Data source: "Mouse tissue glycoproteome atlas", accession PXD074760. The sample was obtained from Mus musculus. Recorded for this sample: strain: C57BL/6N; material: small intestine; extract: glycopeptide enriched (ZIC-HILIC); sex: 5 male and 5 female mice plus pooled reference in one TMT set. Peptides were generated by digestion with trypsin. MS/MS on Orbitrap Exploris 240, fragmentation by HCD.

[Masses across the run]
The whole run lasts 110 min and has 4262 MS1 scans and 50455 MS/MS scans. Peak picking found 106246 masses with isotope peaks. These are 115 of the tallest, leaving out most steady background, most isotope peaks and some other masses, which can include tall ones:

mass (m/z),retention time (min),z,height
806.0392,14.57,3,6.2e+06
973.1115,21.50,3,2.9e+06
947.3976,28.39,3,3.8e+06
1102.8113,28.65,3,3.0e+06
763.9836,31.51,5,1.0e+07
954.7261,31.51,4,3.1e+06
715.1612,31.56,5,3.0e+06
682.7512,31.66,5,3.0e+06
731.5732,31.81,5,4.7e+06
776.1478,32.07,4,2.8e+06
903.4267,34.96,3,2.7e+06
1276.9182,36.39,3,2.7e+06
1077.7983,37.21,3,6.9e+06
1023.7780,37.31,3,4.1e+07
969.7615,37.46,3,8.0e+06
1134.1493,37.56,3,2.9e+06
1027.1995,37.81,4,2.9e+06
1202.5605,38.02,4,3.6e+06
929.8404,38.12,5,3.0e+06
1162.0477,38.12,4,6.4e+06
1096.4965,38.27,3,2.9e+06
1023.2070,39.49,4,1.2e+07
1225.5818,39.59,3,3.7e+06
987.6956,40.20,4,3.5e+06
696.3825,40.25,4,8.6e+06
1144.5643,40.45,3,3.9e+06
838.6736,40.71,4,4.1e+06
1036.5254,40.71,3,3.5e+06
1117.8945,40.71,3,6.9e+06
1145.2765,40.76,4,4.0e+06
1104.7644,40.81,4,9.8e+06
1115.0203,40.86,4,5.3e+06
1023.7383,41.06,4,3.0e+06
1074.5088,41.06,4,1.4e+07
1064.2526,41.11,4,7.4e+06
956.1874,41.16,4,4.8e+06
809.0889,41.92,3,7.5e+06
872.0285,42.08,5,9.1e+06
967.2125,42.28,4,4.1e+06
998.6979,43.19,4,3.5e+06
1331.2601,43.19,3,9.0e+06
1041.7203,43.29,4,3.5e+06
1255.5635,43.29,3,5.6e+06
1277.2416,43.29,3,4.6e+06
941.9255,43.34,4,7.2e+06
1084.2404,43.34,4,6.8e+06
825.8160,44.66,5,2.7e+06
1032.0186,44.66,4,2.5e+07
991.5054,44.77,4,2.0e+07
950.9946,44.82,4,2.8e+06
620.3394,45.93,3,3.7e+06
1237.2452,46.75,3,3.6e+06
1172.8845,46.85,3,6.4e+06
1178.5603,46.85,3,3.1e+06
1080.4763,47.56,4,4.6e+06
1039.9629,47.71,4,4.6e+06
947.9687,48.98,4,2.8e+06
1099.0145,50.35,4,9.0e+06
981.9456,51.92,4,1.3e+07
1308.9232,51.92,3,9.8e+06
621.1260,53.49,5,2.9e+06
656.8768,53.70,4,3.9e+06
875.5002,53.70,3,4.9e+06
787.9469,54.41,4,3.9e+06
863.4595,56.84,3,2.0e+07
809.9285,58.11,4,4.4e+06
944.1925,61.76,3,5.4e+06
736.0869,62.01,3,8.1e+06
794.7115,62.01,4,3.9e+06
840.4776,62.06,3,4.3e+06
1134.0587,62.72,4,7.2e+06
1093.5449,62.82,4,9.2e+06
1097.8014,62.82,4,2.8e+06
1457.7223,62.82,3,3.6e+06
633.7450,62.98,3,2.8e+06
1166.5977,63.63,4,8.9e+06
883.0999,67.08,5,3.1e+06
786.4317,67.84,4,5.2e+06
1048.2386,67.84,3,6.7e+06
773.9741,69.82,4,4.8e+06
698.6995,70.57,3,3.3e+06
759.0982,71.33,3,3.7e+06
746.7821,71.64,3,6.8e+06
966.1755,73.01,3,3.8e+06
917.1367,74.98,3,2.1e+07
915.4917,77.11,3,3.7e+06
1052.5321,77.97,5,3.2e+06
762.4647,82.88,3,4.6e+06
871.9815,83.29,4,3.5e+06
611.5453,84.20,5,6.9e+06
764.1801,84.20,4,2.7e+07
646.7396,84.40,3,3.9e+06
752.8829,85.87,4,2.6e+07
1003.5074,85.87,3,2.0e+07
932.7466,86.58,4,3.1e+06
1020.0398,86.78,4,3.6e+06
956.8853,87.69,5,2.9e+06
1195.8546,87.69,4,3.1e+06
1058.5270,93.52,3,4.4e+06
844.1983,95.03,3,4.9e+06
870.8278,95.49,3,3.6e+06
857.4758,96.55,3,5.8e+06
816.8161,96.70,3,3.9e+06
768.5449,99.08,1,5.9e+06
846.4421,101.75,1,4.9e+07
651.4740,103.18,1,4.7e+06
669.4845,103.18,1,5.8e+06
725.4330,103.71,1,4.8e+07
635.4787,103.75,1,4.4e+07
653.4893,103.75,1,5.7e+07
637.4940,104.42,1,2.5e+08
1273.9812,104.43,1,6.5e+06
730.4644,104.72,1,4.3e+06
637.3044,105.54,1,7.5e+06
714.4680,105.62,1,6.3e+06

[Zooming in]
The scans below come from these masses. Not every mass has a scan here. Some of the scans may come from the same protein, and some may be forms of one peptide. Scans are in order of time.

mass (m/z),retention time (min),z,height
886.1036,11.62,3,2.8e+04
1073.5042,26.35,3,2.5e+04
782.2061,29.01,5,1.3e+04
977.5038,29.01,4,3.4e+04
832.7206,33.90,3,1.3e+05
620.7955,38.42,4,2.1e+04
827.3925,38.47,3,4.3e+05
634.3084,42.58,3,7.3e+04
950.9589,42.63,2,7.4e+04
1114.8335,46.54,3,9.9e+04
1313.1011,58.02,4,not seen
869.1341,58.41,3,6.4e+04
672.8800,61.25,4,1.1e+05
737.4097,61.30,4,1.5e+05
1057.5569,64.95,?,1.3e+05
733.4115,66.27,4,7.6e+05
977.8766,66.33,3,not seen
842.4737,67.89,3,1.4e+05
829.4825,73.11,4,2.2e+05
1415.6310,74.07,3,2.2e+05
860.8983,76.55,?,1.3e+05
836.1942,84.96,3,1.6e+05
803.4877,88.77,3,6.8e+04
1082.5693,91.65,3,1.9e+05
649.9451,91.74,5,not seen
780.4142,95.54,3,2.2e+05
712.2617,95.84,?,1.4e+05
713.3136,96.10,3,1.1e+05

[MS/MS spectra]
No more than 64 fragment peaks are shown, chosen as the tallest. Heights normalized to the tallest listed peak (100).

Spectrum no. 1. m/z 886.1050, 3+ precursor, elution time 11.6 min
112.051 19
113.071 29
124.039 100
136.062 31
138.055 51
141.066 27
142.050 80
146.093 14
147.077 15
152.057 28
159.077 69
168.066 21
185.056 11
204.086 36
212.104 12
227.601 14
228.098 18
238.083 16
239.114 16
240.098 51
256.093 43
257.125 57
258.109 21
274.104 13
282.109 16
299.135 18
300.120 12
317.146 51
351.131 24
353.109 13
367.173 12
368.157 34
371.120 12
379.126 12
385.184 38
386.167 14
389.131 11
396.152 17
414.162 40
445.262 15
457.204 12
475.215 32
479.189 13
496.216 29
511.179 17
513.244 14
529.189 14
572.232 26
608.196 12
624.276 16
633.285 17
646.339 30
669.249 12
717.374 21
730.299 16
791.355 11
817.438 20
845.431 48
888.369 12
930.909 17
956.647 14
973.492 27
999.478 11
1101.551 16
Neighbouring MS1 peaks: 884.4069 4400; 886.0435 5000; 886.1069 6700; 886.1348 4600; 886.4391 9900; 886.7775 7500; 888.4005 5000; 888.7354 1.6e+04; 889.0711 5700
Interpreted peaks: y1 = 147.077; b3 = 445.262; b5 = 646.339; b6 = 717.374; b7 = 845.431; b8 = 973.492; b9 = 1101.551; y2-H2O = 257.125; y2-NH3 = 258.109; y3-H2O = 385.184; y3-NH3 = 386.167; y4-H2O = 513.244; a7 = 817.438
Peptide candidates: {"[TMT6plex]-GSASNAQQQQQQQQQQQQQQQ": "strong"}

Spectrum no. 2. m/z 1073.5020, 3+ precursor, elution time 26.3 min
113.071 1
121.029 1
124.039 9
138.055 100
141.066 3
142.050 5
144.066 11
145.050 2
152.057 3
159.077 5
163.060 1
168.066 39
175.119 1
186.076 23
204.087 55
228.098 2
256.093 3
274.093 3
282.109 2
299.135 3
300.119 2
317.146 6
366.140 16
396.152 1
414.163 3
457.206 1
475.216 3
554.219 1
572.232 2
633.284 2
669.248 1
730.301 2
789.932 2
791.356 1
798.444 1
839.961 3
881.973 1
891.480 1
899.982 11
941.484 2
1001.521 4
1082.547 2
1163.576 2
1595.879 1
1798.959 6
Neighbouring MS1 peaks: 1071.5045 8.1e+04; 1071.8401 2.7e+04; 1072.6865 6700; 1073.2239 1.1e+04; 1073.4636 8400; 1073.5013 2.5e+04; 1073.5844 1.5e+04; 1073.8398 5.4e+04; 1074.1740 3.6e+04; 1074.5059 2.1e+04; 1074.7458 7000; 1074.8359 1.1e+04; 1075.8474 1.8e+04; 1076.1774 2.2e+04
Interpreted peaks: nothing assigned
Peptide candidates: unknown

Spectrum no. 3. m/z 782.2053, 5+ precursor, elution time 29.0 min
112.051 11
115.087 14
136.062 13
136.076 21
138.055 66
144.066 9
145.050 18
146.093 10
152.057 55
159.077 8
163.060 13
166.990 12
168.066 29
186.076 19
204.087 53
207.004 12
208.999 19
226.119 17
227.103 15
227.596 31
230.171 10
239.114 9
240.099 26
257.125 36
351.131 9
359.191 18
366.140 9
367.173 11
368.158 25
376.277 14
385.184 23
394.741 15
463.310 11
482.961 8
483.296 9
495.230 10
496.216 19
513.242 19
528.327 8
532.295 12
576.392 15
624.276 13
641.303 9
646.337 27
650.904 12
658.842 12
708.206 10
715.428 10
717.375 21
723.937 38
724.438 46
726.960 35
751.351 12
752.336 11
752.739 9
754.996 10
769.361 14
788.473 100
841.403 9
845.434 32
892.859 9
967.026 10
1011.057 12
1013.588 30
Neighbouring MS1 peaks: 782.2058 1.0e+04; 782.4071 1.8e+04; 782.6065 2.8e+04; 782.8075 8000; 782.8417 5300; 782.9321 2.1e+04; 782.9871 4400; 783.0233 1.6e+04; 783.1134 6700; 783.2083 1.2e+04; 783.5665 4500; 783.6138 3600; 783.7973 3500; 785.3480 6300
Compared with scan 1, the neutral mass is about 1250.70 Da heavier. Recurring here: scan 1's b5, b6 and b7.
Interpreted peaks: y1 = 376.277; y2 = 463.310; y3 = 576.392; y5 = 788.473; y5^2 = 394.741; y7 = 1013.588; b4 = 532.295; b5 = 646.337; b6 = 717.375; b7 = 845.434; QQQ internal = 385.184; QQQQ internal = 513.242; whole tag = 230.171
Peptide candidates: {"[TMT6plex]-GSASNAQQQQQQQQQQQQQQQQQPQPDLSK[TMT6plex]": "strong"}

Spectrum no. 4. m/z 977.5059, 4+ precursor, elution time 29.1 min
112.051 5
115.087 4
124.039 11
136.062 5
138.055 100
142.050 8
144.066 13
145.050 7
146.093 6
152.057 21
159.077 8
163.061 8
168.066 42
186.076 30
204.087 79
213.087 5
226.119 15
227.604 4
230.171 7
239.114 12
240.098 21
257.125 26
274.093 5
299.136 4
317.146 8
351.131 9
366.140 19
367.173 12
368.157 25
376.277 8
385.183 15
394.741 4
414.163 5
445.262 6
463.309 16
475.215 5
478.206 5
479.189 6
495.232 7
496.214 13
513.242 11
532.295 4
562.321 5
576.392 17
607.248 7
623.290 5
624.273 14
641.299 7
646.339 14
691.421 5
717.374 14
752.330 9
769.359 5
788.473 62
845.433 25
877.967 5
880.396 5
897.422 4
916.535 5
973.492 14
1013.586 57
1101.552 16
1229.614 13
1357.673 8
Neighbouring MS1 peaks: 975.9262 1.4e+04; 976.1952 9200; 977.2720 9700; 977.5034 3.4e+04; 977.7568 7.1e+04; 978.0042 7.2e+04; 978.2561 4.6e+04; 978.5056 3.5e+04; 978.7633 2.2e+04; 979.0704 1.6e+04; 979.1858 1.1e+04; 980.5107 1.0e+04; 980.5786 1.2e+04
The same neutral mass as scan 3, at another charge and at about the same time. Recurring here: that scan's b6, b7, y1, y2, y3, y5, y5^2 and y7.
Interpreted peaks: y1 = 376.277; y2 = 463.309; y3 = 576.392; y4 = 691.421; y5 = 788.473; y5^2 = 394.741; y6 = 916.535; y7 = 1013.586; b3 = 445.262; b4 = 532.295; b5 = 646.339; b6 = 717.374; b7 = 845.433; b8 = 973.492; b9 = 1101.552; b10 = 1229.614; b11 = 1357.673; y8-H2O^2 = 562.321; QQQ internal = 385.183; QQQQ internal = 513.242; whole tag = 230.171
Peptide candidates: {"[TMT6plex]-GSASNAQQQQQQQQQQQQQQQQQPQPDLSK[TMT6plex]": "very strong"}

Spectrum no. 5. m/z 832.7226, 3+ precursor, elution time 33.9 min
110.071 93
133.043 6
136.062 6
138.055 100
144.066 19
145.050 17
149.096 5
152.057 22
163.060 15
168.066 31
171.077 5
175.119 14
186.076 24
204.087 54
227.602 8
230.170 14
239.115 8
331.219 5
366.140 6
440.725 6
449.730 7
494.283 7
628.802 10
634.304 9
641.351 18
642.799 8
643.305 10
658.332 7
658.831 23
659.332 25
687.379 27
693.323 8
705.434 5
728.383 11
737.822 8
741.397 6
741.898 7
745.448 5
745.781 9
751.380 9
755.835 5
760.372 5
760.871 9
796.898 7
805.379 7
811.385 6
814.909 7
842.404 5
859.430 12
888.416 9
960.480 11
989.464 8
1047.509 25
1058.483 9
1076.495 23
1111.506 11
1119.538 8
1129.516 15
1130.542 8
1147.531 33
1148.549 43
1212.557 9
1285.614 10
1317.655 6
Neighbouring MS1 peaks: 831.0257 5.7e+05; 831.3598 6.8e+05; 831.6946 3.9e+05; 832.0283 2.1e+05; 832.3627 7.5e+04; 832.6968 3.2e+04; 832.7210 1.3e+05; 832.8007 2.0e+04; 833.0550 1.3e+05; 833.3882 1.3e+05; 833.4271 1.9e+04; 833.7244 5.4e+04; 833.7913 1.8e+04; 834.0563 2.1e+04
Interpreted peaks: y1 = 175.119; y7 = 751.380; y11 = 1111.506; y12 = 1212.557; b1 = 331.219; b2 = 494.283; b3 = 641.351; b4 = 728.383; b5 = 888.416; b6 = 989.464; b7 = 1076.495; b8 = 1147.531; b9^2 = 642.799; b10^2 = 693.323; y7-CH4SO = 687.379; y9-CH4SO = 859.430; y10-CH4SO = 960.480; y11-CH4SO = 1047.509; y13-CH4SO = 1285.614; b7-H2O = 1058.483; b8-H2O = 1129.516; a8 = 1119.538; p-CH4SO^3 = 811.385; imm(H) = 110.071; imm(C(cam)) = 133.043; whole tag = 230.170; b9^2 13C = 643.305
Peptide candidates: {"[TMT6plex]-TYFSC[Carbamidomethyl]TSAHTSTGDGTAM[Oxidation]VTR": "very strong"}

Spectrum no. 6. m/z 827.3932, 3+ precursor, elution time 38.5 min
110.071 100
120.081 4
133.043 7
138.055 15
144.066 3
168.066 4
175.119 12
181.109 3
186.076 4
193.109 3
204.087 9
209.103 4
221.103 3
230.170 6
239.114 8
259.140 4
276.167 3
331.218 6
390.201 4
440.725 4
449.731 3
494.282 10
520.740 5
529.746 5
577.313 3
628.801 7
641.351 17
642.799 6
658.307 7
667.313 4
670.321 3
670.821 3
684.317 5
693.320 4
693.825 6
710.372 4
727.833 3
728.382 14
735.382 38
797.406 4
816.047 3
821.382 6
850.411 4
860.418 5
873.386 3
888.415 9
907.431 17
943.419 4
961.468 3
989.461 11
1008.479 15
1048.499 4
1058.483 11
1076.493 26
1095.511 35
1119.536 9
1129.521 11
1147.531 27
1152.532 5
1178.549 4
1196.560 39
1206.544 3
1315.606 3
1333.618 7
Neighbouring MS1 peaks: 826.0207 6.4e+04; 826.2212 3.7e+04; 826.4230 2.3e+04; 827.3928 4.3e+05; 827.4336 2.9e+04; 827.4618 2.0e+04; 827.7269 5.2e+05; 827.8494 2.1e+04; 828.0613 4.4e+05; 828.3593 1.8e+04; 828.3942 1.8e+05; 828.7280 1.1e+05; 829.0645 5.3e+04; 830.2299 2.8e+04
Relative to scan 5, this peptide measures about 15.99 Da lighter. The peaks in common include that scan's b4, b5, b6, b7, b8, b9^2, b10^2 and y1. Moved by the same mass: that scan's y7 to 735.382, y11 to 1095.511, y12 to 1196.560.
Interpreted peaks: y1 = 175.119; y2 = 276.167; y5 = 577.313; y7 = 735.382; y8 = 850.411; y9 = 907.431; y10 = 1008.479; y11 = 1095.511; y12 = 1196.560; y13 = 1333.618; y13^2 = 667.313; b1 = 331.218; b2 = 494.282; b3 = 641.351; b4 = 728.382; b5 = 888.415; b6 = 989.461; b7 = 1076.493; b8 = 1147.531; b9^2 = 642.799; b10^2 = 693.320; b14^2 = 873.386; y2-NH3 = 259.140; y12-H2O = 1178.549; y13-H2O = 1315.606; y13-H2O^2 = 658.307; y14-H2O^2 = 693.825; b4-H2O = 710.372; b7-H2O = 1058.483; b8-H2O = 1129.521; b10-H2O^2 = 684.317; b11-H2O^2 = 727.833; b16-H2O^2 = 943.419; a5 = 860.418; a6 = 961.468; a7 = 1048.499; a8 = 1119.536; p-H2O^3 = 821.382; AH-CO internal = 181.109; AH internal = 209.103; HT-H2O internal = 221.103; HT internal = 239.114; imm(H) = 110.071; imm(F) = 120.081; imm(C(cam)) = 133.043; whole tag = 230.170
Peptide candidates: {"[TMT6plex]-TYFSC[Carbamidomethyl]TSAHTSTGDGTAMVTR": "very strong"}

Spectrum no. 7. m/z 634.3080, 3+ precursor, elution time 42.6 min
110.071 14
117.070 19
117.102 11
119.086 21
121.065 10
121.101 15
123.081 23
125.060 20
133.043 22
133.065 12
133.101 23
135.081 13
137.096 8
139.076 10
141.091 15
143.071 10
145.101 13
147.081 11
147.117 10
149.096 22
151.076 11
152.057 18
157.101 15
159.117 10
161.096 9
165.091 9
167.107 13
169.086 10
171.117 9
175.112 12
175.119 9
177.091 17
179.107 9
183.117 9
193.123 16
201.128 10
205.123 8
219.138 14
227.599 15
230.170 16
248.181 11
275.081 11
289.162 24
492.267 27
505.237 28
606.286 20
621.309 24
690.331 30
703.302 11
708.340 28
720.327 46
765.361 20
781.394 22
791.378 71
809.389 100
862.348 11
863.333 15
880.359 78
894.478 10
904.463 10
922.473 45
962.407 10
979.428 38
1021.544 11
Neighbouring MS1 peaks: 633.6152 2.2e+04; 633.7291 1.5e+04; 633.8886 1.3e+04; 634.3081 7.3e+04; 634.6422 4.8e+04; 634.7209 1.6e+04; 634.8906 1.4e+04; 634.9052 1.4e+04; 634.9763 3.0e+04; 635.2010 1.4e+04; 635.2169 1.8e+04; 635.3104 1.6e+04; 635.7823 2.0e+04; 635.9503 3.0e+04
Interpreted peaks: y1 = 175.119; y3 = 289.162; y5 = 505.237; y6 = 606.286; y7 = 720.327; y8 = 880.359; y9 = 979.428; b2 = 492.267; b3 = 621.309; b4 = 708.340; b5 = 809.389; b6 = 922.473; b7 = 1021.544; y7-NH3 = 703.302; y8-H2O = 862.348; y8-NH3 = 863.333; y9-NH3 = 962.407; b4-H2O = 690.331; b5-H2O = 791.378; b6-H2O = 904.463; a5 = 781.394; a6 = 894.478; C[Carbamidomethyl]N internal = 275.081; imm(C(cam)) = 133.043; whole tag = 230.170
Peptide candidates: {"[TMT6plex]-FDESTIVC[Carbamidomethyl]NTSEGGR": "very strong"}

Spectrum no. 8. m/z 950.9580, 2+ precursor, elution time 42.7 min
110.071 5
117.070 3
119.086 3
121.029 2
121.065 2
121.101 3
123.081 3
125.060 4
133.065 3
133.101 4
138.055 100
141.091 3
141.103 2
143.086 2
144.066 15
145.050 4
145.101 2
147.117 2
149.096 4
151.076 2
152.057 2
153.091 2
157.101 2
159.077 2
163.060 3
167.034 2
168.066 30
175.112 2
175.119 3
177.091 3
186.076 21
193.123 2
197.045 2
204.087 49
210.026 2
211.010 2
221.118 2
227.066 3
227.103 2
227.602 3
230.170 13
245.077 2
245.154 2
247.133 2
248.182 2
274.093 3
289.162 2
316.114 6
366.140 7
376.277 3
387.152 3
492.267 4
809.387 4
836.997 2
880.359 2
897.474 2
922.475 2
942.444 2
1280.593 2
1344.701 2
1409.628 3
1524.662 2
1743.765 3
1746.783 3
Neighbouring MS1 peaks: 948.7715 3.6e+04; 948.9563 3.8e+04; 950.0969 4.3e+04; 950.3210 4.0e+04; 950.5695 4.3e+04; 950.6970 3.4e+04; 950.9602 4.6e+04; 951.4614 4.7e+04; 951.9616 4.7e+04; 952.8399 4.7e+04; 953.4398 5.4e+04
Same neutral mass as scan 7, in a different charge state and at about the same time. Recurring here: that scan's b2, b5, b6, y1, y3 and y8.
Interpreted peaks: y1 = 175.119; y3 = 289.162; y8 = 880.359; y12 = 1280.593; y13 = 1409.628; y14 = 1524.662; b2 = 492.267; b5 = 809.387; b6 = 922.475; p-NH3^2 = 942.444; whole tag = 230.170
Peptide candidates: {"[TMT6plex]-FDESTIVC[Carbamidomethyl]NTSEGGR": "strong"}

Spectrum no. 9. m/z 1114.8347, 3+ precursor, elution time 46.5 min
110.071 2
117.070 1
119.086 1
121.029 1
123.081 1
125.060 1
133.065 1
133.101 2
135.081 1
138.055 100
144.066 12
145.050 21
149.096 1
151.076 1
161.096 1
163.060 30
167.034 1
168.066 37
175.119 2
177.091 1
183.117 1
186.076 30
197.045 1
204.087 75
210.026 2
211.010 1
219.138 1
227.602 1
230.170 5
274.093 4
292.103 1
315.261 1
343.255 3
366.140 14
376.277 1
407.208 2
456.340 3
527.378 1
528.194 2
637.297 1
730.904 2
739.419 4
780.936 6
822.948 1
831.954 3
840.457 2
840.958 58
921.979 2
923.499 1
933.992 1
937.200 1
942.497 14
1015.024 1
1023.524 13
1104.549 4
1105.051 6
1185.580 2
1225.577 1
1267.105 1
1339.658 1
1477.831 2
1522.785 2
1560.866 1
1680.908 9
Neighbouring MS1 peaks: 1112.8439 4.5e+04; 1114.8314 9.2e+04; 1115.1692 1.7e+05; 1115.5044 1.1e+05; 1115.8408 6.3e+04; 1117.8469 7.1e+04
Interpreted peaks: y1 = 175.119; y3 = 407.208; y5 = 637.297; b1 = 343.255; b2 = 456.340; b3 = 527.378; a1 = 315.261; ox HexNAc fragment = 138.055; ox HexNAc fragment = 144.066; ox HexNAc-2H2O = 168.066; ox HexNAc-H2O = 186.076; ox HexNAc = 204.087; ox HexHexNAc = 366.140; ox Hex2HexNAc = 528.194; Y0^2 = 739.419; Y1^2 = 840.958; Y2^2 = 942.497; Y3^2 = 1023.524; Y4^2 = 1104.549; Y5^2 = 1185.580; Y0 = 1477.831; Y1 = 1680.908; whole tag = 230.170; Y4^2 13C = 1105.051
Peptide candidates: {"[TMT6plex]-LIASNITETMR carrying about 1865 Da of N-glycan of unsettled composition": "strong"}

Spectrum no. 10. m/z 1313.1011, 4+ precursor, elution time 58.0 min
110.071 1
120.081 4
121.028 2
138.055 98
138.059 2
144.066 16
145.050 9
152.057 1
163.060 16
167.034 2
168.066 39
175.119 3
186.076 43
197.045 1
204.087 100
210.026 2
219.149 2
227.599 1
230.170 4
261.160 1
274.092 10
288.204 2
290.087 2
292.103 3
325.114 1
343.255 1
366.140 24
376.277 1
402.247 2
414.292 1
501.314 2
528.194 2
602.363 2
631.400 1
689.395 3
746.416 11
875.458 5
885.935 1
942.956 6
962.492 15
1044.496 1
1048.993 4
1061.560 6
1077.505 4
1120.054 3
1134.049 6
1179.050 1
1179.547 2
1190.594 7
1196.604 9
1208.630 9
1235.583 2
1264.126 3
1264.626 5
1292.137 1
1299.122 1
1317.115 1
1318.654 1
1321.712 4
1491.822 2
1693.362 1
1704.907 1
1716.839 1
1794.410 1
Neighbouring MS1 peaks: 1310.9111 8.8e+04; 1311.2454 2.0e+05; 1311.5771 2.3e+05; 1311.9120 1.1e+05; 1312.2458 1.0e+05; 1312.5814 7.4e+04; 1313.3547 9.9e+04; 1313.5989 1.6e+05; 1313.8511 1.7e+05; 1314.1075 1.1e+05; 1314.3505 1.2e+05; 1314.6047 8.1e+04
Interpreted peaks: nothing assigned
Peptide candidates: no peptide assigned

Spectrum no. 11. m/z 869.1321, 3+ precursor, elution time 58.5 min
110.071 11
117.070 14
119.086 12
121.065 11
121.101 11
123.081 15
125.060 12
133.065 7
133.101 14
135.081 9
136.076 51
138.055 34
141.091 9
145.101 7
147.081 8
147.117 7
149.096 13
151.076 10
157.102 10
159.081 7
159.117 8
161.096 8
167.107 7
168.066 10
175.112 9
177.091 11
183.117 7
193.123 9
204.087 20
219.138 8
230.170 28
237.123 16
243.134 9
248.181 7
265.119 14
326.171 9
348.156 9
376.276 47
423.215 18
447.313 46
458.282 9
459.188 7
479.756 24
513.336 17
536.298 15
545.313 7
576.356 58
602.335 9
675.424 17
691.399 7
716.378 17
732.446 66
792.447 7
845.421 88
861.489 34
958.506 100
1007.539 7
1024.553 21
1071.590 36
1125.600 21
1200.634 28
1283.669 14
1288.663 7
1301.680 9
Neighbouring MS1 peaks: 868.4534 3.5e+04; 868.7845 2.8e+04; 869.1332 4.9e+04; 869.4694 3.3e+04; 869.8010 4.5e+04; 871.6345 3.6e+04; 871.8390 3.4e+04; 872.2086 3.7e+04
Interpreted peaks: y1 = 376.276; y2 = 513.336; b4 = 691.399; b5 = 792.447; b8 = 1007.539; imm(H) = 110.071; imm(Y) = 136.076; whole tag = 230.170
Peptide candidates: {"[TMT6plex]-SFNLTAGSLESTEYTYVHK[TMT6plex]": "strong"}

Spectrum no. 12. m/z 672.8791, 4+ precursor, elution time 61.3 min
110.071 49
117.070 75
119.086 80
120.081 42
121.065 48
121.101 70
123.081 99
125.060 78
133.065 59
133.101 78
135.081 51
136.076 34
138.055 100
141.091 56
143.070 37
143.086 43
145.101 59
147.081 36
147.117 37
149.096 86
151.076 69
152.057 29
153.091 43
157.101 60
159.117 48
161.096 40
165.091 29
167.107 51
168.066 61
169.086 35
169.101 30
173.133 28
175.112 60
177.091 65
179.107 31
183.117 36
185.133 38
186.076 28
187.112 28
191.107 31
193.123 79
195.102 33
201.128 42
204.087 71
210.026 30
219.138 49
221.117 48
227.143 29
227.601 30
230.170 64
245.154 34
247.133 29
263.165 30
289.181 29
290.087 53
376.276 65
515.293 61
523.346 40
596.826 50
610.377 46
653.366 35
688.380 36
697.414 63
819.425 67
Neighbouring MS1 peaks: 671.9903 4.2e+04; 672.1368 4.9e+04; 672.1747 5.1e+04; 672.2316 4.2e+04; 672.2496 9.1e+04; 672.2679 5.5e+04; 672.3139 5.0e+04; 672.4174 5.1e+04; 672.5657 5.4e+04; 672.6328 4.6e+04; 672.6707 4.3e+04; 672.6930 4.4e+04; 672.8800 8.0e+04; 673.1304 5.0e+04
Interpreted peaks: y1 = 376.276; y2 = 523.346; y3 = 610.377; y4 = 697.414; b7^2 = 515.293; b8^2 = 596.826; b9^2 = 653.366; b13^2 = 819.425; imm(H) = 110.071; imm(F) = 120.081; imm(Y) = 136.076; whole tag = 230.170
Peptide candidates: {"[TMT6plex]-LGHNQLHYLSMGGLQISSFK[TMT6plex]": "strong"}

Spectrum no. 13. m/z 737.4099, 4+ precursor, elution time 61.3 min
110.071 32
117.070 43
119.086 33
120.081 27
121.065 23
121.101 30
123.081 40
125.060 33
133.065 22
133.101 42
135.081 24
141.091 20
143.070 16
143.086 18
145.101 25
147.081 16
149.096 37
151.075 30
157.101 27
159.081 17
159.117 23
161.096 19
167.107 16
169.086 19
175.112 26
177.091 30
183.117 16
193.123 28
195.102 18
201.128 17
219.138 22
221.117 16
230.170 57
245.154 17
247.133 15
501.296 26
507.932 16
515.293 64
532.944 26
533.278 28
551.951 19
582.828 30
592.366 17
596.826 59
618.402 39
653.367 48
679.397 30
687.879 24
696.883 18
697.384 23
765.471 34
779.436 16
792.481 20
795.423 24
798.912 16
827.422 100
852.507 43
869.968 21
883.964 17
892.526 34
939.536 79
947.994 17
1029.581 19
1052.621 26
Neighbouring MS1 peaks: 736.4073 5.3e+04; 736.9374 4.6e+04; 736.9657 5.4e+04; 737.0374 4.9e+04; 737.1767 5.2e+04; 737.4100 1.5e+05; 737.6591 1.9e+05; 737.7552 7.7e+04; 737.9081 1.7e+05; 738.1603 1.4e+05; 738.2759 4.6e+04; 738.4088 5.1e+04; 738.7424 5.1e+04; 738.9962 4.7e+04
Relative to scan 12, this peptide measures about 258.12 Da heavier. The peaks in common include that scan's b7^2, b8^2 and b9^2.
Interpreted peaks: y3 = 618.402; y4 = 765.471; y5 = 852.507; y6 = 939.536; y7 = 1052.621; b5 = 779.436; b6 = 892.526; b7 = 1029.581; b7^2 = 515.293; b8^2 = 596.826; b9^2 = 653.367; b10^2 = 696.883; b12^2 = 798.912; b12^3 = 532.944; b13^2 = 827.422; b13^3 = 551.951; b14^2 = 883.964; b15^2 = 947.994; b10-H2O^2 = 687.879; SFK[TMT6plex] internal = 592.366; SSFK[TMT6plex] internal = 679.397; imm(H) = 110.071; imm(F) = 120.081; whole tag = 230.170; b12^3 13C = 533.278; b10^2 13C = 697.384
Peptide candidates: {"[TMT6plex]-LGHNQLHYLSM[Oxidation]GGLQISSFK[TMT6plex]LE": "very strong"}

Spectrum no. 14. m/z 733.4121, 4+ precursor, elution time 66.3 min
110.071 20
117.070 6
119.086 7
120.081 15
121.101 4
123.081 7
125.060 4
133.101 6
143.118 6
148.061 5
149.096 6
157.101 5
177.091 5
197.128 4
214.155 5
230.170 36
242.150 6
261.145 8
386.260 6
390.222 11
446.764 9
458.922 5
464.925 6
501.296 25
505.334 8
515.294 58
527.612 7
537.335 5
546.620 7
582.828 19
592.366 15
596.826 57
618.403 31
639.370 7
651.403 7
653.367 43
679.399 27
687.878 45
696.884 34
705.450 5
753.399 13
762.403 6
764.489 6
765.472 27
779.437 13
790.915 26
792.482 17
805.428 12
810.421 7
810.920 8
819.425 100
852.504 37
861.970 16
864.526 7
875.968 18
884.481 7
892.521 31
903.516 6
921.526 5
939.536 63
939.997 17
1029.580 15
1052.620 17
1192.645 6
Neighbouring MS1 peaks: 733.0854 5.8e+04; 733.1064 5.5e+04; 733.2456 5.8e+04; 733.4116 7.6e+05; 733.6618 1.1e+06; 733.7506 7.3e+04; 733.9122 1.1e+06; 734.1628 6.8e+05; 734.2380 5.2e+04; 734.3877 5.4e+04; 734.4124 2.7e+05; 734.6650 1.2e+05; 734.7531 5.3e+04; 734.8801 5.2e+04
Against scan 13, this peptide measures about 15.99 Da lighter. The peaks in common include scan 13's b8^2, b9^2, b10^2, y3, y4, y5, y6 and y7. Shifted by that mass, divided by the ion's charge: that scan's b12^2 to 790.915, b12^3 to 527.612, b13^2 to 819.425, b13^3 to 546.620, b14^2 to 875.968.
Interpreted peaks: y1 = 148.061; y2 = 261.145; y3 = 618.403; y4 = 765.472; y5 = 852.504; y6 = 939.536; y7 = 1052.620; b3 = 537.335; b5 = 779.437; b5^2 = 390.222; b6 = 892.521; b6^2 = 446.764; b7 = 1029.580; b7^2 = 515.294; b8 = 1192.645; b8^2 = 596.826; b9^2 = 653.367; b10^2 = 696.884; b10^3 = 464.925; b11^2 = 762.403; b12^2 = 790.915; b12^3 = 527.612; b13^2 = 819.425; b13^3 = 546.620; b14^2 = 875.968; b15^2 = 939.997; y6-H2O = 921.526; b10-H2O^2 = 687.878; b11-H2O^2 = 753.399; b13-H2O^2 = 810.421; b13-NH3^2 = 810.920; a6 = 864.526; QL-CO internal = 214.155; QL internal = 242.150; FK[TMT6plex] internal = 505.334; SFK[TMT6plex] internal = 592.366; SSFK[TMT6plex] internal = 679.399; SFK[TMT6plex]L internal = 705.450; imm(H) = 110.071; imm(F) = 120.081; whole tag = 230.170
Peptide candidates: {"[TMT6plex]-LGHNQLHYLSMGGLQISSFK[TMT6plex]LE": "very strong"}

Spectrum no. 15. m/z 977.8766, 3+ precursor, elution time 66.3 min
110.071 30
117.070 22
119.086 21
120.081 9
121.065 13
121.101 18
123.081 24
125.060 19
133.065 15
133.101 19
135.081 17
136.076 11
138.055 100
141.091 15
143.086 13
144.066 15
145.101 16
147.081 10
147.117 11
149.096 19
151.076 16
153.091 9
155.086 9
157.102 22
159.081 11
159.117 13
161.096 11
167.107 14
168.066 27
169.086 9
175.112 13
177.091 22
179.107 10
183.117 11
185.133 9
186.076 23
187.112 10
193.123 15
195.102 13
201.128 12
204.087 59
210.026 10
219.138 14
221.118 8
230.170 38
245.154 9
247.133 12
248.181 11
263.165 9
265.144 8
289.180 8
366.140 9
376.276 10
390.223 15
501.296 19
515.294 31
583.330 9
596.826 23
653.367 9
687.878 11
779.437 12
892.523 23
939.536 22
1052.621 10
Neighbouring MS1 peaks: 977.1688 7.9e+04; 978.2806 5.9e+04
Interpreted peaks: y6 = 939.536; y7 = 1052.621; b5 = 779.437; b5^2 = 390.223; b6 = 892.523; b7^2 = 515.294; b8^2 = 596.826; b9^2 = 653.367; b10-H2O^2 = 687.878; imm(H) = 110.071; imm(F) = 120.081; imm(Y) = 136.076; whole tag = 230.170
Peptide candidates: {"[TMT6plex]-LGHNQLHYLSMGGLQISSFK[TMT6plex]LE at M+1": "strong"}

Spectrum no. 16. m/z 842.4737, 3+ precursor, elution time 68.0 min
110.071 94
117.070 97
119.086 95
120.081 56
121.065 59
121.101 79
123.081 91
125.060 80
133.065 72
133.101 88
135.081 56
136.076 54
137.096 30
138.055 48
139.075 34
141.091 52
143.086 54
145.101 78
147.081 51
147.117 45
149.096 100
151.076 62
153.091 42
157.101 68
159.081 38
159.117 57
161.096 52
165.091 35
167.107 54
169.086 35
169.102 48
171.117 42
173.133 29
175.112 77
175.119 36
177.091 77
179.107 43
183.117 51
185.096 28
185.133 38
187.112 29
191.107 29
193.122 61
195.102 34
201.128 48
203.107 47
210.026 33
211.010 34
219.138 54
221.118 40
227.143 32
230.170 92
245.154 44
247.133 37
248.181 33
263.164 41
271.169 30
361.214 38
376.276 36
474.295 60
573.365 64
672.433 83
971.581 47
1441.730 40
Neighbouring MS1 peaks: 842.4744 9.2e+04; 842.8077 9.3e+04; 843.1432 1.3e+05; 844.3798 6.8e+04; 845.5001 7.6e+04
Interpreted peaks: y1 = 175.119; y10 = 1441.730; b1 = 361.214; b2 = 474.295; b3 = 573.365; b4 = 672.433; b7 = 971.581; imm(Y) = 136.076; whole tag = 230.170
Peptide candidates: {"[TMT6plex]-MIVVLGEIGGTEEYK[TMT6plex]IC[Carbamidomethyl]R": "strong"}

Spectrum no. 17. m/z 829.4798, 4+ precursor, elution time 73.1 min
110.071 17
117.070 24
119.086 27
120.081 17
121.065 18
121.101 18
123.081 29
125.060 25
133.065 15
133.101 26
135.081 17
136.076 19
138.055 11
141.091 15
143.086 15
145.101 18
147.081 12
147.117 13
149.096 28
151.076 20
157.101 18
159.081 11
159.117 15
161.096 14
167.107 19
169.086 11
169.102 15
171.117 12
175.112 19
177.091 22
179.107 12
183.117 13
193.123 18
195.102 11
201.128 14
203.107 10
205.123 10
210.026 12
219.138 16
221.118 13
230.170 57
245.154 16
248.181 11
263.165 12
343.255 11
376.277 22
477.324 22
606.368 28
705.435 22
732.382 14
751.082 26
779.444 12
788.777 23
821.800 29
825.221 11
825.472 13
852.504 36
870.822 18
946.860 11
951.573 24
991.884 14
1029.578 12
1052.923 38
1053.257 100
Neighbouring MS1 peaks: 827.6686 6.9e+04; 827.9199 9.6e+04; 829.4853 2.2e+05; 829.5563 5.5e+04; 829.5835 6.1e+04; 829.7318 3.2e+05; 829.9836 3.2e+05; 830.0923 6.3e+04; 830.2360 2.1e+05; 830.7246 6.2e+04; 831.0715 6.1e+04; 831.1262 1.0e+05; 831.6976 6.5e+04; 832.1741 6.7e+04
Interpreted peaks: y1 = 376.277; y2 = 477.324; y3 = 606.368; y4 = 705.435; y5 = 852.504; y6 = 951.573; b1 = 343.255; b4 = 732.382; b13^3 = 751.082; b14^3 = 788.777; b15^3 = 821.800; b16^3 = 870.822; b18^3 = 946.860; p-NH3^4 = 825.221; imm(F) = 120.081; whole tag = 230.170; p-NH3^4 13C = 825.472
Peptide candidates: {"[TMT6plex]-LMEEIMSEK[TMT6plex]ENK[TMT6plex]TIVFVETK[TMT6plex]": "strong"}

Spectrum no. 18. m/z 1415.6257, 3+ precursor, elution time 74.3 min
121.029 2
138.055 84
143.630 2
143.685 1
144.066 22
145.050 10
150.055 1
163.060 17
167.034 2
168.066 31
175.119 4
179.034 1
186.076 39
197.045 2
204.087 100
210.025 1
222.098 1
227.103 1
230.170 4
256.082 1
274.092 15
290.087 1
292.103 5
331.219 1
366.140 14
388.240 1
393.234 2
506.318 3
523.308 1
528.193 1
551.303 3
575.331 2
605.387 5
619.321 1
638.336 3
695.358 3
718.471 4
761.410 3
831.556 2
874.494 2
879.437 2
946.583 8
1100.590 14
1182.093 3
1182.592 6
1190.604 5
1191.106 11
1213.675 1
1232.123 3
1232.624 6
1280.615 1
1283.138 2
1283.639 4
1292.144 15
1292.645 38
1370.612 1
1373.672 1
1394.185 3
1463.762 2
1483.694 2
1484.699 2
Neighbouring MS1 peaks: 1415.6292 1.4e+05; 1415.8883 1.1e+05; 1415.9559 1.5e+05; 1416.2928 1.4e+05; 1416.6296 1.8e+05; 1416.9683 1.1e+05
Interpreted peaks: y1 = 175.119; y4 = 575.331; y5 = 761.410; y6 = 874.494; y8 = 1100.590; y9 = 1213.675; b1 = 331.219; b2 = 388.240; b3 = 551.303; b4 = 638.336; b5 = 695.358; b10 = 1280.615; a3 = 523.308; ox HexNAc fragment = 138.055; ox HexNAc fragment = 144.066; ox HexNAc-2H2O = 168.066; ox HexNAc-H2O = 186.076; ox HexNAc = 204.087; ox HexHexNAc = 366.140; ox Hex2HexNAc = 528.193; Y0^2 = 1190.604; Y1^2 = 1292.144; PE internal = 227.103; whole tag = 230.170; Y0^2 13C = 1191.106; Y1^2 13C = 1292.645
Peptide candidates: {"[TMT6plex]-TGYSGPNC[Carbamidomethyl]TIPEIWTWLR carrying about 1865 Da of N-glycan of unsettled composition": "strong"}

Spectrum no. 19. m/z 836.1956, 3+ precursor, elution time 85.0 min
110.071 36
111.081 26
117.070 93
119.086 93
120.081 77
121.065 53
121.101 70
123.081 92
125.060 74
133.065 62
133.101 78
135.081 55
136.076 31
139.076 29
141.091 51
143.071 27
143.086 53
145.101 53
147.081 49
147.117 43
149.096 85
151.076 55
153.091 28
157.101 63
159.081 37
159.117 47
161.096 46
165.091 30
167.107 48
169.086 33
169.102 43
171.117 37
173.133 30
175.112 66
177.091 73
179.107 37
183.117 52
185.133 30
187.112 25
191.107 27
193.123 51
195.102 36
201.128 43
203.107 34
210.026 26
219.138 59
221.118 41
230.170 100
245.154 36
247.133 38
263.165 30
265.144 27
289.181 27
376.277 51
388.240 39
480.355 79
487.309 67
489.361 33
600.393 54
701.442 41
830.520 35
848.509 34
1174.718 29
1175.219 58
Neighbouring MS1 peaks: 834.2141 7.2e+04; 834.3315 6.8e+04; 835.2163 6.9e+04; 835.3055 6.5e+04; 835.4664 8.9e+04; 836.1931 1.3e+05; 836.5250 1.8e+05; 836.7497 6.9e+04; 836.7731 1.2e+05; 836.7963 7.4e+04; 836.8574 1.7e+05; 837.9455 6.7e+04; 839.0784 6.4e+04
Interpreted peaks: y1 = 376.277; y2 = 489.361; y4^2 = 480.355; b2 = 388.240; b3 = 487.309; b4 = 600.393; b5 = 701.442; b6 = 848.509; p-NH3^3 = 830.520; imm(F) = 120.081; whole tag = 230.170
Peptide candidates: {"[TMT6plex]-SAVITFVETGVVDK[TMT6plex]ILK[TMT6plex]": "very strong"}

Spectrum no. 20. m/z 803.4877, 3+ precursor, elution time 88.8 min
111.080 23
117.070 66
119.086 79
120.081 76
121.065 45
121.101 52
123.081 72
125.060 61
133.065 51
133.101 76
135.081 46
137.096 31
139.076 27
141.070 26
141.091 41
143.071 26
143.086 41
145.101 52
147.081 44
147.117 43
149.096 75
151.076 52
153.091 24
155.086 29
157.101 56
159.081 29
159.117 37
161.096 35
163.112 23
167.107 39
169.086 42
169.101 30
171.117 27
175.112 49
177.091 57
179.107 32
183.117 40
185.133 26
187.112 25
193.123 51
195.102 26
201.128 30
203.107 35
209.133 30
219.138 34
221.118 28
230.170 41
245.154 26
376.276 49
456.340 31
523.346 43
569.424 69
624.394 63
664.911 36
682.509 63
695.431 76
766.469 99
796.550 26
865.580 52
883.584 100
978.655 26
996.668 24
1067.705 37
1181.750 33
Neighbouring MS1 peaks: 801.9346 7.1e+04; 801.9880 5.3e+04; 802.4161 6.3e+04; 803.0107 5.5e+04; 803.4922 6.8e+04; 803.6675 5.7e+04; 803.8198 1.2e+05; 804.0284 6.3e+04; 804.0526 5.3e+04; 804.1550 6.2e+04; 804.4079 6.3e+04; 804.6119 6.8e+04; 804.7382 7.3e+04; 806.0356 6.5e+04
Interpreted peaks: y1 = 376.276; y2 = 523.346; y3 = 624.394; y4 = 695.431; y5 = 766.469; b2 = 456.340; b3 = 569.424; b4 = 682.509; b6 = 796.550; b7 = 883.584; b8 = 996.668; b9 = 1067.705; b10 = 1181.750; b7-H2O = 865.580; b8-H2O = 978.655; imm(F) = 120.081; whole tag = 230.170
Peptide candidates: {"[TMT6plex]-ILIIGGSIANFTNVAATFK[TMT6plex]": "very strong"}

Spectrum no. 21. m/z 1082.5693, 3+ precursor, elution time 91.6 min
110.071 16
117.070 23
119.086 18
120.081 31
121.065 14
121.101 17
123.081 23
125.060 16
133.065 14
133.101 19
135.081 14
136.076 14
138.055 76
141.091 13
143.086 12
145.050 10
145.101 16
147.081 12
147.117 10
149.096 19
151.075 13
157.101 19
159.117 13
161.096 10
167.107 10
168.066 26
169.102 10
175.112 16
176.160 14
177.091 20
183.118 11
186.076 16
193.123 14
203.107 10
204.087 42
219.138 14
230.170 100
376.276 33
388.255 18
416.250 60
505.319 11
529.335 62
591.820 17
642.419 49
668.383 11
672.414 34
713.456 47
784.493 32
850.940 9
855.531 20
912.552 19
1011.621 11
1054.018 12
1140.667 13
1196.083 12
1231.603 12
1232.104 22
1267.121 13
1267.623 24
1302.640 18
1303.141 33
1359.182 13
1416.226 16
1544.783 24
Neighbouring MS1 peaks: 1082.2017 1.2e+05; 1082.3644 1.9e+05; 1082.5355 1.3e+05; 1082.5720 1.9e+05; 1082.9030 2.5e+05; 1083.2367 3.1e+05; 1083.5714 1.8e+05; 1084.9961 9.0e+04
Interpreted peaks: y1 = 376.276; y2 = 505.319; y3 = 668.383; y7^2 = 591.820; y11^2 = 850.940; y17^2 = 1196.083; y18^2 = 1231.603; y19^2 = 1267.121; y20^2 = 1302.640; y21^2 = 1359.182; b1 = 416.250; b2 = 529.335; b3 = 642.419; b4 = 713.456; b5 = 784.493; b6 = 855.531; b7 = 912.552; b8 = 1011.621; b9 = 1140.667; a1 = 388.255; imm(F) = 120.081; imm(Y) = 136.076; whole tag = 230.170; y18^2 13C = 1232.104; y19^2 13C = 1267.623; y20^2 13C = 1303.141
Peptide candidates: {"[TMT6plex]-WLLAAAGVEFEEEFLETREQYEK[TMT6plex]": "very strong"}

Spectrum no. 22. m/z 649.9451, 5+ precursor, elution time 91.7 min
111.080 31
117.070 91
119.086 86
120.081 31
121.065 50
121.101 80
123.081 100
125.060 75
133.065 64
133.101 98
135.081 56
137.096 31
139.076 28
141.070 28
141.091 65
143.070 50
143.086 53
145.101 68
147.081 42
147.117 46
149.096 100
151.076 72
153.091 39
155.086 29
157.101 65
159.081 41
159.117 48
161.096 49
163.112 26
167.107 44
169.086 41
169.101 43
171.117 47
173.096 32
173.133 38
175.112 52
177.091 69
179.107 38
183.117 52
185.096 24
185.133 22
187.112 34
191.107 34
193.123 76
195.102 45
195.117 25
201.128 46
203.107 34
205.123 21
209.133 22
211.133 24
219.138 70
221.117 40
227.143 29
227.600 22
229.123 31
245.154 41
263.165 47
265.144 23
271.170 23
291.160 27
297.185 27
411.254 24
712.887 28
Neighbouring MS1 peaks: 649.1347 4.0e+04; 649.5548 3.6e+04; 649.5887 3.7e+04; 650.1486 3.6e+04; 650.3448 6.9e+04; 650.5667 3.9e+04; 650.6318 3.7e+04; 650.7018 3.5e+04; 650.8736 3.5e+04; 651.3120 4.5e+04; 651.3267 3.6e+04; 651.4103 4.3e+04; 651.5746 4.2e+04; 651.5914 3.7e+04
Interpreted peaks: y9^2 = 712.887; imm(F) = 120.081
Peptide candidates: {"[TMT6plex]-WLLAAAGVEFEEEFLETREQYEK[TMT6plex]": "weak"}

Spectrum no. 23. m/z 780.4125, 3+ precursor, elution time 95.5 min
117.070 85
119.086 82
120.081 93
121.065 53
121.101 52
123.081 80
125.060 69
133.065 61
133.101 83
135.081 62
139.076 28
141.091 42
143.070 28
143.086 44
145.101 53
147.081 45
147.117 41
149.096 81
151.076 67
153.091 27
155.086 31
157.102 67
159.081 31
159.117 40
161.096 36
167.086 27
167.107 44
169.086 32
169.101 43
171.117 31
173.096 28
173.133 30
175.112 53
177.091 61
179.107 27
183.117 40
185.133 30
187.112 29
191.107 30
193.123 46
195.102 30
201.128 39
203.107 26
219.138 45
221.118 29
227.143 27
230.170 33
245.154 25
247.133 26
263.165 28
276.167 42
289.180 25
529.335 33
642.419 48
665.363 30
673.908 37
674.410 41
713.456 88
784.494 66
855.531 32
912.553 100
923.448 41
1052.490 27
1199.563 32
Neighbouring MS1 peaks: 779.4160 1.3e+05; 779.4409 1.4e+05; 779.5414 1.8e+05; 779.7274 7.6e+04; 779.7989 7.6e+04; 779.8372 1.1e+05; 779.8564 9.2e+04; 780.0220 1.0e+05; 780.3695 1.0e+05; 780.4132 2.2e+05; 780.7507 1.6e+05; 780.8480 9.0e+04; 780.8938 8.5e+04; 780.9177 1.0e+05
Relative to scan 21, the neutral mass is about 906.47 Da lighter. Recurring here: that scan's b2, b3, b4, b5, b6 and b7.
Interpreted peaks: y2 = 276.167; y3^2 = 203.107; y5 = 665.363; y7 = 923.448; y8 = 1052.490; y9 = 1199.563; b2 = 529.335; b3 = 642.419; b4 = 713.456; b5 = 784.494; b6 = 855.531; b7 = 912.553; imm(F) = 120.081; whole tag = 230.170
Peptide candidates: {"[TMT6plex]-WLLAAAGVEFEEEFLETR": "very strong"}

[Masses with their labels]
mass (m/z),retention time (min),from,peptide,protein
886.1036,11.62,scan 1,[TMT6plex]-GSASNAQQQQQQQQQQQQQQQ,Nr3c1
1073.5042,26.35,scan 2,unknown,-
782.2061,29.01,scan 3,[TMT6plex]-GSASNAQQQQQQQQQQQQQQQQQPQPDLSK[TMT6plex],Nr3c1
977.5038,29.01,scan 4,[TMT6plex]-GSASNAQQQQQQQQQQQQQQQQQPQPDLSK[TMT6plex],Nr3c1
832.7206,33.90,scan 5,[TMT6plex]-TYFSC[Carbamidomethyl]TSAHTSTGDGTAM[Oxidation]VTR,Sdha
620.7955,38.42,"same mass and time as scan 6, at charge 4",[TMT6plex]-TYFSC[Carbamidomethyl]TSAHTSTGDGTAMVTR,Sdha
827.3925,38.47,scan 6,[TMT6plex]-TYFSC[Carbamidomethyl]TSAHTSTGDGTAMVTR,Sdha
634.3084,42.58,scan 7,[TMT6plex]-FDESTIVC[Carbamidomethyl]NTSEGGR,Lgals2
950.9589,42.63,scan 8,[TMT6plex]-FDESTIVC[Carbamidomethyl]NTSEGGR,Lgals2
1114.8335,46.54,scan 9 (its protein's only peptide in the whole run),"[TMT6plex]-LIASNITETMR, glycosylated (about 1865 Da of glycan, composition uncertain)",Npc1 (rests on one peptide)
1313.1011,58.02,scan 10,unknown,-
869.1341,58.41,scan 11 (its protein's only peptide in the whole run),[TMT6plex]-SFNLTAGSLESTEYTYVHK[TMT6plex],Pdxdc1 (rests on one peptide)
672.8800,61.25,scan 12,[TMT6plex]-LGHNQLHYLSMGGLQISSFK[TMT6plex],Lgals2
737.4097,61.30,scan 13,[TMT6plex]-LGHNQLHYLSM[Oxidation]GGLQISSFK[TMT6plex]LE,Lgals2
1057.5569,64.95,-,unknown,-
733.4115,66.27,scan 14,[TMT6plex]-LGHNQLHYLSMGGLQISSFK[TMT6plex]LE,Lgals2
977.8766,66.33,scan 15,[TMT6plex]-LGHNQLHYLSMGGLQISSFK[TMT6plex]LE at M+1,Lgals2
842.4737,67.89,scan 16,[TMT6plex]-MIVVLGEIGGTEEYK[TMT6plex]IC[Carbamidomethyl]R,Acly
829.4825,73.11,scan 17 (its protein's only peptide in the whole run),[TMT6plex]-LMEEIMSEK[TMT6plex]ENK[TMT6plex]TIVFVETK[TMT6plex],Ddx5 (rests on one peptide)
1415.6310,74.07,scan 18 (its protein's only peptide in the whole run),"[TMT6plex]-TGYSGPNC[Carbamidomethyl]TIPEIWTWLR, glycosylated (about 1865 Da of glycan, composition uncertain)",Ptgs1 (rests on one peptide)
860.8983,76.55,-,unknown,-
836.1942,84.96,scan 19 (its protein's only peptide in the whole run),[TMT6plex]-SAVITFVETGVVDK[TMT6plex]ILK[TMT6plex],Nmi (rests on one peptide)
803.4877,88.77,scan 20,[TMT6plex]-ILIIGGSIANFTNVAATFK[TMT6plex],Acly
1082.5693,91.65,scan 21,[TMT6plex]-WLLAAAGVEFEEEFLETREQYEK[TMT6plex],Gsta4
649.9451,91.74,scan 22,[TMT6plex]-WLLAAAGVEFEEEFLETREQYEK[TMT6plex] (uncertain),"Gsta4, if the peptide is right"
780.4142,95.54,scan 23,[TMT6plex]-WLLAAAGVEFEEEFLETR,Gsta4
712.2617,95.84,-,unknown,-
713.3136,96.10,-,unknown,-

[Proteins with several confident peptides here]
- Scans 1, 3 and 4: 2 peptides of Glucocorticoid receptor (Nr3c1, P06537). These scans cover residues 69-98 of its 792 residues.
- Scans 7, 8, 12, 13, 14 and 15: 3 peptides of Galectin-2 (Lgals2, Q9CQW5). These scans cover residues 50-64 and 109-130 of its 130 residues.
- Scans 16 and 20: 2 peptides of ATP-citrate synthase (Acly, Q91V92). These scans cover residues 337-355 and 702-719 of its 1091 residues.
- Scans 21 and 23: 2 peptides of Glutathione S-transferase A4 (Gsta4, P24472). These scans cover residues 21-43 of its 222 residues. Scan 22 may belong here too.